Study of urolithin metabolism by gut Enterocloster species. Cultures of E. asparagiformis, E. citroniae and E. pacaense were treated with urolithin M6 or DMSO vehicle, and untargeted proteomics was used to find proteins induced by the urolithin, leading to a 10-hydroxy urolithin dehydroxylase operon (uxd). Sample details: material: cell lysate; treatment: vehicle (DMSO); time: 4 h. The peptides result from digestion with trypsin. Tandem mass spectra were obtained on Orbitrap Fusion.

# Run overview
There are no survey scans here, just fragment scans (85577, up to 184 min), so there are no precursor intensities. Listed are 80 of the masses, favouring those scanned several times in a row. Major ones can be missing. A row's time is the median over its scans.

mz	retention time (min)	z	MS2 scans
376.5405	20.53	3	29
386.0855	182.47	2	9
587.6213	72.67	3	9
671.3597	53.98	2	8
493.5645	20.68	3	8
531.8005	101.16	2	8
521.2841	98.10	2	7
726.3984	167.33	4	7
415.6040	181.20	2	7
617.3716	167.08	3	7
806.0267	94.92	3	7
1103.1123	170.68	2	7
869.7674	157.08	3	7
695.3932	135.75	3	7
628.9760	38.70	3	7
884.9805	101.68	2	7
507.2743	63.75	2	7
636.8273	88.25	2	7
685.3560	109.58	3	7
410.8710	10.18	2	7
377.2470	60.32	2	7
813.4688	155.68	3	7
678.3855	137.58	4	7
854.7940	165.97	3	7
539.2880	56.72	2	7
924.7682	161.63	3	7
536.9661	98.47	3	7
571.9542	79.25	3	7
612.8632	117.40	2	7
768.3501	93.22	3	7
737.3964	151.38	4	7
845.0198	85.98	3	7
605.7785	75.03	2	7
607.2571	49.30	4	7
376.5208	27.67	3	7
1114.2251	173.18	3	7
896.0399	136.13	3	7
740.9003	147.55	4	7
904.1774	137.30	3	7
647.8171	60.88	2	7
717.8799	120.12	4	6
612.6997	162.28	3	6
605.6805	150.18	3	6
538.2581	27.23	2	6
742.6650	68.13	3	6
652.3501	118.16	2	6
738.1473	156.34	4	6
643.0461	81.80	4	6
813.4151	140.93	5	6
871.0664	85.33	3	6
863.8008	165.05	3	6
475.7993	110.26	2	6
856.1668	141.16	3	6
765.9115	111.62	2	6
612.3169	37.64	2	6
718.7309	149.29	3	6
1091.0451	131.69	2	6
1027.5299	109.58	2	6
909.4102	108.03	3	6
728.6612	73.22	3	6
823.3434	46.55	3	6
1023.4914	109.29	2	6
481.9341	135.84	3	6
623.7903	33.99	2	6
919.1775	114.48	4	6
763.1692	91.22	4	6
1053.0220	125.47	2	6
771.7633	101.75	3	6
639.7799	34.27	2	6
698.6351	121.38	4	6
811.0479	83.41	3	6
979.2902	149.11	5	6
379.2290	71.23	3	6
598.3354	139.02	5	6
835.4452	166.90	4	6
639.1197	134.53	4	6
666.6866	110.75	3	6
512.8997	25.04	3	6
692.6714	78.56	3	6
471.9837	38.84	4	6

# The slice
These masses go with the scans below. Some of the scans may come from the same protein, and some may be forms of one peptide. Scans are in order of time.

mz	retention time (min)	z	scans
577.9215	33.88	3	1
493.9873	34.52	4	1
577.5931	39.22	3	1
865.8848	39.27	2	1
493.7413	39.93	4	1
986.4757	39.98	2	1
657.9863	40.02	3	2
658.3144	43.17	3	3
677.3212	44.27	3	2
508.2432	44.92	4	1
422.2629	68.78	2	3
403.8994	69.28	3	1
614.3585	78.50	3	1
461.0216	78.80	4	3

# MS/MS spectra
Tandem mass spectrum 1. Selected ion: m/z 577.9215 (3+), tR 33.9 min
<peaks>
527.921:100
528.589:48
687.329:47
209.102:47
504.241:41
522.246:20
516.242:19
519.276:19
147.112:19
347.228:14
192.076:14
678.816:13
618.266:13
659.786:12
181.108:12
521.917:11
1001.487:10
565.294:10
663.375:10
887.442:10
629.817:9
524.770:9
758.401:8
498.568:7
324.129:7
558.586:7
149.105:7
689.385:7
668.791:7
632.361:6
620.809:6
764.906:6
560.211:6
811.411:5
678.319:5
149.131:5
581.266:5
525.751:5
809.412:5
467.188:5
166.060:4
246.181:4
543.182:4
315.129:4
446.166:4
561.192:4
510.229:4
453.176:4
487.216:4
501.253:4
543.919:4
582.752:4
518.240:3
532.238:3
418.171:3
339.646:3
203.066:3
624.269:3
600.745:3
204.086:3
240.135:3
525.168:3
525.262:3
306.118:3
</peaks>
What it could be: {"AHDEKN[+0.9840]EC[+58.0055]NIGDTVK": "45%", "AHDEKNEC[+58.0055]N[+0.9840]IGDTVK": "45%"}
From: Small ribosomal subunit protein uS17 (rpsQ, C0CVH7, [Clostridium] asparagiforme)
Peak labels for the leading candidate: y1 (147.11); y2 (246.18); y3 (347.23); y5 (519.28); y6 (632.36); b2 (209.10); b3 (324.13); b4 (453.18); b5 (581.27); b3-H2O (306.12); b6-H2O++ (339.65); a2 (181.11); int(C[+58.0055]NIG) (446.17); int(HDEK) (510.23)

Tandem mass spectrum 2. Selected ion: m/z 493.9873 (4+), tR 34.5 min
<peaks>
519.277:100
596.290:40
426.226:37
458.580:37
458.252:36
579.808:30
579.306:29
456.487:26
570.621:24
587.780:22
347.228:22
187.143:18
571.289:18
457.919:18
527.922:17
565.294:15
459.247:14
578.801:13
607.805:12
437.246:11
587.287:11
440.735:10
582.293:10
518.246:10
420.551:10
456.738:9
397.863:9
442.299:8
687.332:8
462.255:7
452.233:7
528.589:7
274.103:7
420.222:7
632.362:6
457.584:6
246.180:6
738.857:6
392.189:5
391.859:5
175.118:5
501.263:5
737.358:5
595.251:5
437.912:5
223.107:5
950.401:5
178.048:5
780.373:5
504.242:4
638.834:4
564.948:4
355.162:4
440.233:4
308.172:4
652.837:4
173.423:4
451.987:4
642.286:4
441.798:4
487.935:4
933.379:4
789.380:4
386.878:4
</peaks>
What it could be: {"LKAHDEKN[+0.9840]EC[+58.0055]NIGDTVK": "40%", "LKAHDEKNEC[+58.0055]N[+0.9840]IGDTVK": "25%"}
From: Small ribosomal subunit protein uS17 (rpsQ, C0CVH7, [Clostridium] asparagiforme), if the peptide is right
Peak labels for the leading candidate: y2 (246.18); y3 (347.23); y4 (462.26); y5 (519.28); y6 (632.36); y5-H2O (501.26); y6-NH3++ (308.17)

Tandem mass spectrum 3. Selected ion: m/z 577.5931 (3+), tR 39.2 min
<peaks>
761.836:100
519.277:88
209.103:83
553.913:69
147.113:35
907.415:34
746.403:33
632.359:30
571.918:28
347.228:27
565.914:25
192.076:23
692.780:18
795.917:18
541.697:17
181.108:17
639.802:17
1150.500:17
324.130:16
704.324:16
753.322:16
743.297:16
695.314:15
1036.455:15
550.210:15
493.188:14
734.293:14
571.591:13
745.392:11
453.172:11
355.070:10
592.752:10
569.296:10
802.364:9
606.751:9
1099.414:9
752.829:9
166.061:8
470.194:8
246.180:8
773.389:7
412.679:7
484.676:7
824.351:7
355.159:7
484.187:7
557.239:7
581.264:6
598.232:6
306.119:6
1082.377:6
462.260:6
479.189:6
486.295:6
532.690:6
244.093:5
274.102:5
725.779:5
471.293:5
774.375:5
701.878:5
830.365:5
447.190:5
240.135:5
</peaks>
What it could be: {"AHDEKNEC[+58.0055]NIGDTVK": "90%"}
From: Small ribosomal subunit protein uS17 (rpsQ, C0CVH7, [Clostridium] asparagiforme)
Peak labels: y1 (147.11); y2 (246.18); y3 (347.23); y4 (462.26); y5 (519.28); y6 (632.36); y7 (746.40); y8 (907.42); y9 (1036.46); y10 (1150.50); y11++ (639.80); y12++ (704.32); y13++ (761.84); y14++ (830.37); y14+++ (553.91); b2 (209.10); b3 (324.13); b4 (453.17); b5 (581.26); b6 (695.31); b7 (824.35); b7++ (412.68); b8++ (493.19); b9 (1099.41); b9++ (550.21); b10++ (606.75); b12++ (692.78); b13++ (743.30); y13-H2O++ (752.83); y13-NH3++ (753.32); b3-H2O (306.12); b8-NH3++ (484.68); b9-NH3 (1082.38); b9-NH3++ (541.70); b10-NH3++ (598.23); b13-H2O++ (734.29); a2 (181.11); precursor-H2O+++ (571.59); precursor-NH3+++ (571.92); int(NE) (244.09); int(GDT) (274.10)

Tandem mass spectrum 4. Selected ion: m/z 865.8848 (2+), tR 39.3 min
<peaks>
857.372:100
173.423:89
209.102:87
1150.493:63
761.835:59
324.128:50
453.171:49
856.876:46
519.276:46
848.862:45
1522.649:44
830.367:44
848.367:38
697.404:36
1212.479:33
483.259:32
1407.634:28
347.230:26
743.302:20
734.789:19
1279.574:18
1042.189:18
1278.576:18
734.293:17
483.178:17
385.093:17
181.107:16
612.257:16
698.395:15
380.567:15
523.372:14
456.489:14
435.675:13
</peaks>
Same neutral mass as scan 3, in a different charge state and at about the same time. Recurring here: that scan's b3, b4, b13++, y3, y5, y10, y13++ and y14++.
What it could be: {"AHDEKNEC[+58.0055]NIGDTVK": "90%"}
From: Small ribosomal subunit protein uS17 (rpsQ, C0CVH7, [Clostridium] asparagiforme)
Peak labels: y3 (347.23); y5 (519.28); y10 (1150.49); y11 (1278.58); y12 (1407.63); y13 (1522.65); y13++ (761.84); y14++ (830.37); b2 (209.10); b3 (324.13); b4 (453.17); b10 (1212.48); b13++ (743.30); b13-H2O++ (734.29); b13-NH3++ (734.79); a2 (181.11); precursor-H2O++ (856.88); precursor-NH3++ (857.37); y11 iso1 (1279.57)

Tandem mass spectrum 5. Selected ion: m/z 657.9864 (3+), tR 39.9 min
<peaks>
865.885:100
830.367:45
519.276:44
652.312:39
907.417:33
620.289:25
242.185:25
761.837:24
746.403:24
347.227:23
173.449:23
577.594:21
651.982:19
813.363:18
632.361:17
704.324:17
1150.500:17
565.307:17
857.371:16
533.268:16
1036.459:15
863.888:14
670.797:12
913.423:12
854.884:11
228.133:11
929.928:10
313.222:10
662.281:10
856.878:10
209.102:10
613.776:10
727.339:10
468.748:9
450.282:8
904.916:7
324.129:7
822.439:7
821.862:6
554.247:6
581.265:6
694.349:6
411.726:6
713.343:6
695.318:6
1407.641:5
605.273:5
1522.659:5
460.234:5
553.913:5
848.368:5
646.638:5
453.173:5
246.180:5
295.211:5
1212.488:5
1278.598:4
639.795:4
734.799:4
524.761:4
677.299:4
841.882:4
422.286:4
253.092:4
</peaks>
Against scan 3, the neutral mass is about 241.18 Da heavier. Recurring here: that scan's y8, y9, y10, y11++, y12++, y13++, y14++ and y14+++. Shifted by that mass, divided by the ion's charge: scan 3's b2 to 450.28 (b4 here), b3 to 565.31 (b5 here), b4 to 694.35 (b6 here), b5 to 822.44 (b7 here), b7++ to 533.27 (b9++ here).
What it could be: {"LKAHDEKNEC[+58.0055]NIGDTVK": "90%"}
From: Small ribosomal subunit protein uS17 (rpsQ, C0CVH7, [Clostridium] asparagiforme)
Peak labels: y2 (246.18); y3 (347.23); y5 (519.28); y6 (632.36); y7 (746.40); y8 (907.42); y9 (1036.46); y10 (1150.50); y11 (1278.60); y11++ (639.80); y12 (1407.64); y12++ (704.32); y13 (1522.66); y13++ (761.84); y14++ (830.37); y14+++ (553.91); y15++ (865.89); y15+++ (577.59); y16++ (929.93); y16+++ (620.29); b2 (242.19); b3 (313.22); b4 (450.28); b5 (565.31); b6 (694.35); b7 (822.44); b7++ (411.73); b8++ (468.75); b9++ (533.27); b10++ (613.78); b11++ (670.80); b12++ (727.34); b14++ (813.36); b15++ (863.89); b16++ (913.42); y12-H2O++ (695.32); y15-H2O++ (856.88); y15-NH3++ (857.37); b3-H2O (295.21); b8-NH3++ (460.23); b9-NH3++ (524.76); b11-NH3++ (662.28); b15-H2O++ (854.88); b16-NH3++ (904.92); a4 (422.29); precursor-H2O+++ (651.98); precursor-NH3+++ (652.31); int(AH) (209.10); int(NI) (228.13); int(HD) (253.09); int(AHD) (324.13); int(AHDE) (453.17); y14+++ iso1 (554.25)

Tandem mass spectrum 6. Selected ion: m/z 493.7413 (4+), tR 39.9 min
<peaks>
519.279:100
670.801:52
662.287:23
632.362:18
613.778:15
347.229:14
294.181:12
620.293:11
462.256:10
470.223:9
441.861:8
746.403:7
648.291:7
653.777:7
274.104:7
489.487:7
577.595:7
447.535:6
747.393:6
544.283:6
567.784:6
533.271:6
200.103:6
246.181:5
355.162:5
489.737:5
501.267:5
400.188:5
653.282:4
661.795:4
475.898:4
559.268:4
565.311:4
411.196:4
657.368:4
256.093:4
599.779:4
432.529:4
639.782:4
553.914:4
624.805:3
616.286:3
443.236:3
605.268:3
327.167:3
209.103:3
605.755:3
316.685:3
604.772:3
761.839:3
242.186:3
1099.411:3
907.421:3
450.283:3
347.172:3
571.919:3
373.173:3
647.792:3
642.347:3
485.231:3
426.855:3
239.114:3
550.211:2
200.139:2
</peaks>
Same neutral mass as scan 5, at another charge and at about the same time. Shared peaks include that scan's y5, y6, y7, y8, y13++, y14+++, y15+++ and y16+++.
What it could be: {"LKAHDEKNEC[+58.0055]NIGDTVK": "90%"}
From: Small ribosomal subunit protein uS17 (rpsQ, C0CVH7, [Clostridium] asparagiforme)
Peak labels: y2 (246.18); y3 (347.23); y4 (462.26); y5 (519.28); y6 (632.36); y6++ (316.69); y7 (746.40); y8 (907.42); y13++ (761.84); y14+++ (553.91); y15+++ (577.60); y16+++ (620.29); b2 (242.19); b4 (450.28); b5 (565.31); b9++ (533.27); b10++ (613.78); b11++ (670.80); b11+++ (447.54); b12+++ (485.23); y5-H2O (501.27); b10-H2O++ (604.77); b10-NH3++ (605.27); b11-H2O++ (661.80); b11-NH3++ (662.29); precursor-NH3++++ (489.49); int(KA) (200.14); int(AH) (209.10); int(GDT-H2O) (256.09); int(GDT) (274.10); int(DEK-H2O) (355.16); int(DEK) (373.17); precursor-NH3++++ iso1 (489.74)

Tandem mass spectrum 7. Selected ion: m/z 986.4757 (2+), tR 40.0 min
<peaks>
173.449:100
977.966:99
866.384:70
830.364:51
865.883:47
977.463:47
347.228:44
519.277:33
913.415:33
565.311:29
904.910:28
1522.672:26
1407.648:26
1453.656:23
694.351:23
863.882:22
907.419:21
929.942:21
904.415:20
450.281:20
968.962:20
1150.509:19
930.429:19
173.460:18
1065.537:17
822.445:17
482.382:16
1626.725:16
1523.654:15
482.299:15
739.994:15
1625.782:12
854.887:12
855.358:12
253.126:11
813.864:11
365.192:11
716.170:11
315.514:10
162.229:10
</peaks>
The same neutral mass as scan 5, in a different charge state and at about the same time. Recurring here: that scan's y5, y8, y10, y12, y13, y14++, y15++ and y16++.
What it could be: {"LKAHDEKNEC[+58.0055]NIGDTVK": "90%"}
From: Small ribosomal subunit protein uS17 (rpsQ, C0CVH7, [Clostridium] asparagiforme)
Peak labels: y3 (347.23); y5 (519.28); y8 (907.42); y10 (1150.51); y12 (1407.65); y13 (1522.67); y14++ (830.36); y15++ (865.88); y16++ (929.94); b4 (450.28); b5 (565.31); b6 (694.35); b7 (822.45); b9 (1065.54); b12 (1453.66); b15++ (863.88); b16++ (913.42); b15-H2O++ (854.89); b16-H2O++ (904.42); b16-NH3++ (904.91); precursor-H2O++ (977.46); precursor-NH3++ (977.97); y15++ iso1 (866.38)

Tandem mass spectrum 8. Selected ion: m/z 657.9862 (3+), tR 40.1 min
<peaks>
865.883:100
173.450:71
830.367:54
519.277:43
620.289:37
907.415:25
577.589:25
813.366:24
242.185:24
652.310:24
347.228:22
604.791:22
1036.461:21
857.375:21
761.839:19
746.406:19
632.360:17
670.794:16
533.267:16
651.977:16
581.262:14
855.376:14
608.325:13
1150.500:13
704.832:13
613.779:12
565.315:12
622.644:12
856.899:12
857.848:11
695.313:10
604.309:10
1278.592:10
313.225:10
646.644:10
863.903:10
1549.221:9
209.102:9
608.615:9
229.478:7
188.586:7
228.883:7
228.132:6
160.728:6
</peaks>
The same neutral mass as scan 7, in a different charge state and at about the same time. Recurring here: scan 7's b5, y3, y5, y8, y10, y14++ and y15++.
What it could be: {"LKAHDEKNEC[+58.0055]NIGDTVK": "90%"}
From: Small ribosomal subunit protein uS17 (rpsQ, C0CVH7, [Clostridium] asparagiforme)
Peak labels: y3 (347.23); y5 (519.28); y6 (632.36); y7 (746.41); y8 (907.42); y9 (1036.46); y10 (1150.50); y11 (1278.59); y13++ (761.84); y14++ (830.37); y15++ (865.88); y15+++ (577.59); y16+++ (620.29); b2 (242.19); b3 (313.23); b5 (565.32); b9++ (533.27); b10++ (613.78); b11++ (670.79); b14++ (813.37); b15++ (863.90); y12-H2O++ (695.31); y15-NH3++ (857.38); b15-NH3++ (855.38); precursor-H2O+++ (651.98); precursor-NH3+++ (652.31); int(AH) (209.10); int(NI) (228.13)

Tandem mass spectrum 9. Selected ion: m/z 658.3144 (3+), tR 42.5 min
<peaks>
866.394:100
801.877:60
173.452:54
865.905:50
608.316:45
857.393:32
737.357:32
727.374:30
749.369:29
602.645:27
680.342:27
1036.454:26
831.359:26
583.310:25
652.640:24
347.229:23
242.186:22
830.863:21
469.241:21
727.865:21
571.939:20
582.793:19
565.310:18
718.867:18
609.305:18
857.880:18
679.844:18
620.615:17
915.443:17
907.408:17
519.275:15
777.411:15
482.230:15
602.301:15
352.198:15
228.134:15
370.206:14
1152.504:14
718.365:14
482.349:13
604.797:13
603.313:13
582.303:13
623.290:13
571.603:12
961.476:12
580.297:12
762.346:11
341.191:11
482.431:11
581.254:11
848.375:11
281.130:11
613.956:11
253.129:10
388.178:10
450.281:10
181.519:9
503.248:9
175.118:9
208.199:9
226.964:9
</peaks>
Compared with scan 5, the neutral mass is about 0.98 Da heavier. Recurring here: scan 5's b2, b4, b5, y3, y5, y8 and y9. Moved by the same mass, divided by the ion's charge: scan 5's b8++ to 469.24, y14++ to 830.86, y15++ to 866.39.
What it could be: {"LKAHDEKN[+0.9840]EC[+58.0055]NIGDTVK": "70%"}
From: Small ribosomal subunit protein uS17 (rpsQ, C0CVH7, [Clostridium] asparagiforme), if the peptide is right
Peak labels: y3 (347.23); y5 (519.28); y8 (907.41); y9 (1036.45); y14++ (830.86); y15++ (866.39); b2 (242.19); b4 (450.28); b5 (565.31); b8++ (469.24); y15-NH3++ (857.88); precursor-NH3+++ (652.64); y14++ iso1 (831.36)

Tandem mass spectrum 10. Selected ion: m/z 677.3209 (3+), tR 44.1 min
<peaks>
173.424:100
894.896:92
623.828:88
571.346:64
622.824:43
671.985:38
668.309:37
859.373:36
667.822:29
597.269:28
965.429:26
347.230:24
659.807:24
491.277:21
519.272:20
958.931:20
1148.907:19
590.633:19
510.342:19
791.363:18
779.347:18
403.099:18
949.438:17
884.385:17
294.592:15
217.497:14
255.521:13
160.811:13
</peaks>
What it could be: no peptide assigned

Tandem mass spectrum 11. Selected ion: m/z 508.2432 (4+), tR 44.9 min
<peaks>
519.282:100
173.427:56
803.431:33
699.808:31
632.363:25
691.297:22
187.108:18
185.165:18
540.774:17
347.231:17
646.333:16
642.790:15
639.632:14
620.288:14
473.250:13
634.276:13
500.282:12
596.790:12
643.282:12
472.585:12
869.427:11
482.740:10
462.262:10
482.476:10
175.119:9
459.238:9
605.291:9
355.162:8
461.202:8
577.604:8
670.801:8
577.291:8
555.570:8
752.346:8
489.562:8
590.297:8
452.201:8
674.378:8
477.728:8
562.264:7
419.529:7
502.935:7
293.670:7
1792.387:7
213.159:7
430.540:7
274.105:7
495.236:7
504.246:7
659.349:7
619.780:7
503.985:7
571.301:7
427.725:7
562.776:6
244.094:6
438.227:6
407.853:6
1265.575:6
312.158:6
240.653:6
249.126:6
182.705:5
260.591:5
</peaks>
What it could be: {"LK[+58.0055]AHDEKNEC[+58.0055]NIGDTVK": "20%", "LKAHDEK[+58.0055]NEC[+58.0055]NIGDTVK": "15%"}
The site of the modification is ambiguous.
From: Small ribosomal subunit protein uS17 (rpsQ, C0CVH7, [Clostridium] asparagiforme), if the peptide is right
Peak labels for the leading candidate: y3 (347.23); y4 (462.26); y5 (519.28); y6 (632.36); y15+++ (577.60); y16+++ (639.63); b5++ (312.16); b6 (752.35); b9++ (562.26); b10++ (642.79); b11++ (699.81); b10-NH3++ (634.28); b11-NH3++ (691.30); precursor-NH3++++ (503.99); int(GDT) (274.11)

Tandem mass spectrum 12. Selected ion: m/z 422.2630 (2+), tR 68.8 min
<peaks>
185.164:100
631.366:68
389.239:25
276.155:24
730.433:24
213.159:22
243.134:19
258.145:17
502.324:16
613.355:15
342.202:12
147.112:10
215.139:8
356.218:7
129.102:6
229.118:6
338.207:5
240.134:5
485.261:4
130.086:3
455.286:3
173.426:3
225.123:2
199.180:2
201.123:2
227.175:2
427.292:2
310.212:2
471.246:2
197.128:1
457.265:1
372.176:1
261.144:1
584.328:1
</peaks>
What it could be: {"LVEIIEK": "98%"}
From: Small ribosomal subunit protein uS17 (rpsQ, C0CVH7, [Clostridium] asparagiforme)
Peak labels: y1 (147.11); y2 (276.16); y3 (389.24); y4 (502.32); y5 (631.37); y6 (730.43); b2 (213.16); b3 (342.20); b4 (455.29); y1-H2O (129.10); y1-NH3 (130.09); y2-H2O (258.15); y5-H2O (613.36); a2 (185.16); a4 (427.29); int(II-CO) (199.18); int(VE-CO) (201.12); int(EI-CO) (215.14); int(EI-H2O) (225.12); int(II) (227.18); int(VE) (229.12); int(EI) (243.13); int(EII-H2O) (338.21); int(EII) (356.22); int(EIIE) (485.26)

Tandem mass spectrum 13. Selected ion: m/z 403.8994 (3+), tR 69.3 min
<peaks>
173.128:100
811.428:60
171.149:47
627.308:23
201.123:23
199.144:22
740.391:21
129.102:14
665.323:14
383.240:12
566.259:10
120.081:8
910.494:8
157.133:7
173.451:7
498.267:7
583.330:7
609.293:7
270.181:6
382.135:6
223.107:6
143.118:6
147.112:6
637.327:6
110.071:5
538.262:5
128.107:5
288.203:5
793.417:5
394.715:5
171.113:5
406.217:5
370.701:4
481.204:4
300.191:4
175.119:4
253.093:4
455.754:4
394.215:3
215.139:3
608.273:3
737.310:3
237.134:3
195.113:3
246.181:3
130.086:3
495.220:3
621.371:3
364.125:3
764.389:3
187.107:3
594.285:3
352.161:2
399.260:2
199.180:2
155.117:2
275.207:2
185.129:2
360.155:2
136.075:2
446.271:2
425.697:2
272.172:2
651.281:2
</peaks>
What it could be: {"TVVVAIEDHVK": "99%"}
From: Small ribosomal subunit protein uS17 (rpsQ, C0CVH7, [Clostridium] asparagiforme)
Peak labels: y1 (147.11); y2 (246.18); y3 (383.24); y4 (498.27); y5 (627.31); y6 (740.39); y6++ (370.70); y7 (811.43); y7++ (406.22); y8 (910.49); y8++ (455.75); b2 (201.12); b3 (300.19); b4 (399.26); y1-H2O (129.10); y1-NH3 (130.09); y5-H2O (609.29); y7-H2O (793.42); a2 (173.13); int(VA-CO) (143.12); int(AI-CO) (157.13); int(VA) (171.11); int(VV-CO) (171.15); int(AI) (185.13); int(VV) (199.14); int(HV) (237.13); int(DH) (253.09); int(VVA) (270.18); int(DHV) (352.16); int(EDH-H2O) (364.13); int(EDH) (382.14); int(EDHV) (481.20); int(IEDH) (495.22); imm(H) (110.07)

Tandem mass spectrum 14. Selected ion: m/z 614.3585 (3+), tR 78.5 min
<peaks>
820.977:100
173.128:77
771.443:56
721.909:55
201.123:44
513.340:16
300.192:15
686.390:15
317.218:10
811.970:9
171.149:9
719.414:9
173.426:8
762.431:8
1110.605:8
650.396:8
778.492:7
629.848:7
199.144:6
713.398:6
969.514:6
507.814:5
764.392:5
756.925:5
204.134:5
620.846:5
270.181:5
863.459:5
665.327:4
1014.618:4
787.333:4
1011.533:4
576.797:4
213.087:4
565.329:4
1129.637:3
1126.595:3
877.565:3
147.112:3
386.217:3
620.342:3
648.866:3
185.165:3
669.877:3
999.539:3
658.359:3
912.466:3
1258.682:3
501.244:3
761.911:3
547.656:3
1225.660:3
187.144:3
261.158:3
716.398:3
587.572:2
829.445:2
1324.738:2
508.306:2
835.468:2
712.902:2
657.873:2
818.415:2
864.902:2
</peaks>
Against scan 13, the neutral mass is about 631.38 Da heavier. Recurring here: scan 13's b2, b3 and y1. Shifted by that mass, divided by the ion's charge: that scan's y2 to 877.57 (y8 here), y3 to 1014.62 (y9 here), y4 to 1129.64 (y10 here), y5 to 1258.68 (y11 here), y6++ to 686.39 (y12++ here).
What it could be: {"TVVVAIEDHVKHPVIGK": "99%"}
From: Small ribosomal subunit protein uS17 (rpsQ, C0CVH7, [Clostridium] asparagiforme)
Peak labels: y1 (147.11); y2 (204.13); y3 (317.22); y5 (513.34); y6 (650.40); y7 (778.49); y8 (877.57); y9 (1014.62); y9++ (507.81); y10 (1129.64); y10++ (565.33); y11 (1258.68); y11++ (629.85); y12++ (686.39); y13++ (721.91); y14++ (771.44); y15++ (820.98); y15+++ (547.66); b2 (201.12); b3 (300.19); b13++ (713.40); y11-H2O++ (620.85); y13-H2O++ (712.90); y14-H2O++ (762.43); y15-H2O++ (811.97); a2 (173.13); int(VV-CO) (171.15); int(VV) (199.14); int(VVA) (270.18)

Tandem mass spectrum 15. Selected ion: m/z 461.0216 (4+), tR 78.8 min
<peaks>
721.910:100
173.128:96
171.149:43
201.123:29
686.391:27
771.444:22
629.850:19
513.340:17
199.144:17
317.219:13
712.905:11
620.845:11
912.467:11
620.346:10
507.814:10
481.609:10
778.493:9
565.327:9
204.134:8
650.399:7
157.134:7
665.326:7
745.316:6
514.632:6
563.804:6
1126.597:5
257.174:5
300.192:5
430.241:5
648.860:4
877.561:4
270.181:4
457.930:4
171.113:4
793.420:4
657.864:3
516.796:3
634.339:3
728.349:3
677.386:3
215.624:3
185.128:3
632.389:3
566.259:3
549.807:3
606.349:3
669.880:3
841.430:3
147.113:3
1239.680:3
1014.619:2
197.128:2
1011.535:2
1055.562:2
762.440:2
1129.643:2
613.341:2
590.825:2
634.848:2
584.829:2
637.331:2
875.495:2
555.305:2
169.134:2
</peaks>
Same neutral mass as scan 14, at another charge and at about the same time. Recurring here: that scan's y9, y9++, y10, y10++, y11++, y12++, y13++ and y14++.
What it could be: {"TVVVAIEDHVKHPVIGK": "99%"}
From: Small ribosomal subunit protein uS17 (rpsQ, C0CVH7, [Clostridium] asparagiforme)
Peak labels: y1 (147.11); y2 (204.13); y3 (317.22); y5 (513.34); y5++ (257.17); y6 (650.40); y7 (778.49); y8 (877.56); y9 (1014.62); y9++ (507.81); y10 (1129.64); y10++ (565.33); y11++ (629.85); y12++ (686.39); y12+++ (457.93); y13++ (721.91); y13+++ (481.61); y14++ (771.44); y14+++ (514.63); b2 (201.12); b3 (300.19); y11-H2O++ (620.85); y12-H2O++ (677.39); y13-H2O++ (712.91); y14-H2O++ (762.44); a2 (173.13); int(AI-CO) (157.13); int(PV-CO) (169.13); int(VA) (171.11); int(VV-CO) (171.15); int(AI) (185.13); int(PV) (197.13); int(VV) (199.14); int(VVA) (270.18)

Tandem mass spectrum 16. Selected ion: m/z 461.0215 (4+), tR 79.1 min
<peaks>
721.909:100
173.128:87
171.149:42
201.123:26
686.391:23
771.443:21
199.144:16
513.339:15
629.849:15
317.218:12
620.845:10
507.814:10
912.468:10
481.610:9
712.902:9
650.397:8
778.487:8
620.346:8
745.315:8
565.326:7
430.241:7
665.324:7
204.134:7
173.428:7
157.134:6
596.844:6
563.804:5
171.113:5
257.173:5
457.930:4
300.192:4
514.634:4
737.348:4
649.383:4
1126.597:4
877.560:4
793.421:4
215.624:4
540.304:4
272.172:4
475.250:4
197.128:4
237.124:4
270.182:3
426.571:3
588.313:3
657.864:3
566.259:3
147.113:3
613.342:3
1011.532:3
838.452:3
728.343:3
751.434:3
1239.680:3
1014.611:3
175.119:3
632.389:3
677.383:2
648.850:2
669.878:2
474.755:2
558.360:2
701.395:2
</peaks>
The same precursor as scan 15 and at about the same time. Recurring here: that scan's y10++, y11++, y12++, y12+++, y13++, y13+++, y14++ and y14+++.
What it could be: {"TVVVAIEDHVKHPVIGK": "99%"}
From: Small ribosomal subunit protein uS17 (rpsQ, C0CVH7, [Clostridium] asparagiforme)
Peak labels: y1 (147.11); y2 (204.13); y3 (317.22); y5 (513.34); y5++ (257.17); y6 (650.40); y7 (778.49); y8 (877.56); y9 (1014.61); y9++ (507.81); y10++ (565.33); y11++ (629.85); y12++ (686.39); y12+++ (457.93); y13++ (721.91); y13+++ (481.61); y14++ (771.44); y14+++ (514.63); b2 (201.12); b3 (300.19); y11-H2O++ (620.85); y12-H2O++ (677.38); y13-H2O++ (712.90); a2 (173.13); int(VA) (171.11); int(VV-CO) (171.15); int(PV) (197.13); int(VV) (199.14); int(VVA) (270.18)

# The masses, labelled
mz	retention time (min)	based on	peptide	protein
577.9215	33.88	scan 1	AHDEKN[+0.9840]EC[+58.0055]NIGDTVK (uncertain)	rpsQ
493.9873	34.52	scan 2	LKAHDEKN[+0.9840]EC[+58.0055]NIGDTVK (only a guess)	rpsQ, if the peptide is right
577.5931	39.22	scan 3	AHDEKNEC[+58.0055]NIGDTVK	rpsQ
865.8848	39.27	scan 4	AHDEKNEC[+58.0055]NIGDTVK	rpsQ
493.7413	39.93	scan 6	LKAHDEKNEC[+58.0055]NIGDTVK	rpsQ
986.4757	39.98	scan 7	LKAHDEKNEC[+58.0055]NIGDTVK	rpsQ
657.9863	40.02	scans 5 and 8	LKAHDEKNEC[+58.0055]NIGDTVK	rpsQ
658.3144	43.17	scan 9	LKAHDEKN[+0.9840]EC[+58.0055]NIGDTVK (uncertain)	rpsQ, if the peptide is right
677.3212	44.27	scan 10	not assigned	-
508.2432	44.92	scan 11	LK[+58.0055]AHDEKNEC[+58.0055]NIGDTVK (only a guess)	rpsQ, if the peptide is right
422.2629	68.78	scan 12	LVEIIEK	rpsQ
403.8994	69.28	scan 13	TVVVAIEDHVK	rpsQ
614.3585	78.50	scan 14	TVVVAIEDHVKHPVIGK	rpsQ
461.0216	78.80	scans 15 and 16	TVVVAIEDHVKHPVIGK	rpsQ

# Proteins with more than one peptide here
- Scans 1, 3, 4, 5, 6, 7, 8, 12, 13, 14, 15 and 16: 5 peptides of Small ribosomal subunit protein uS17 (rpsQ, C0CVH7, [Clostridium] asparagiforme). These scans cover residues 27-43, 51-67 and 82-88 of its 90 residues. Scans 2, 9 and 11 may belong here too.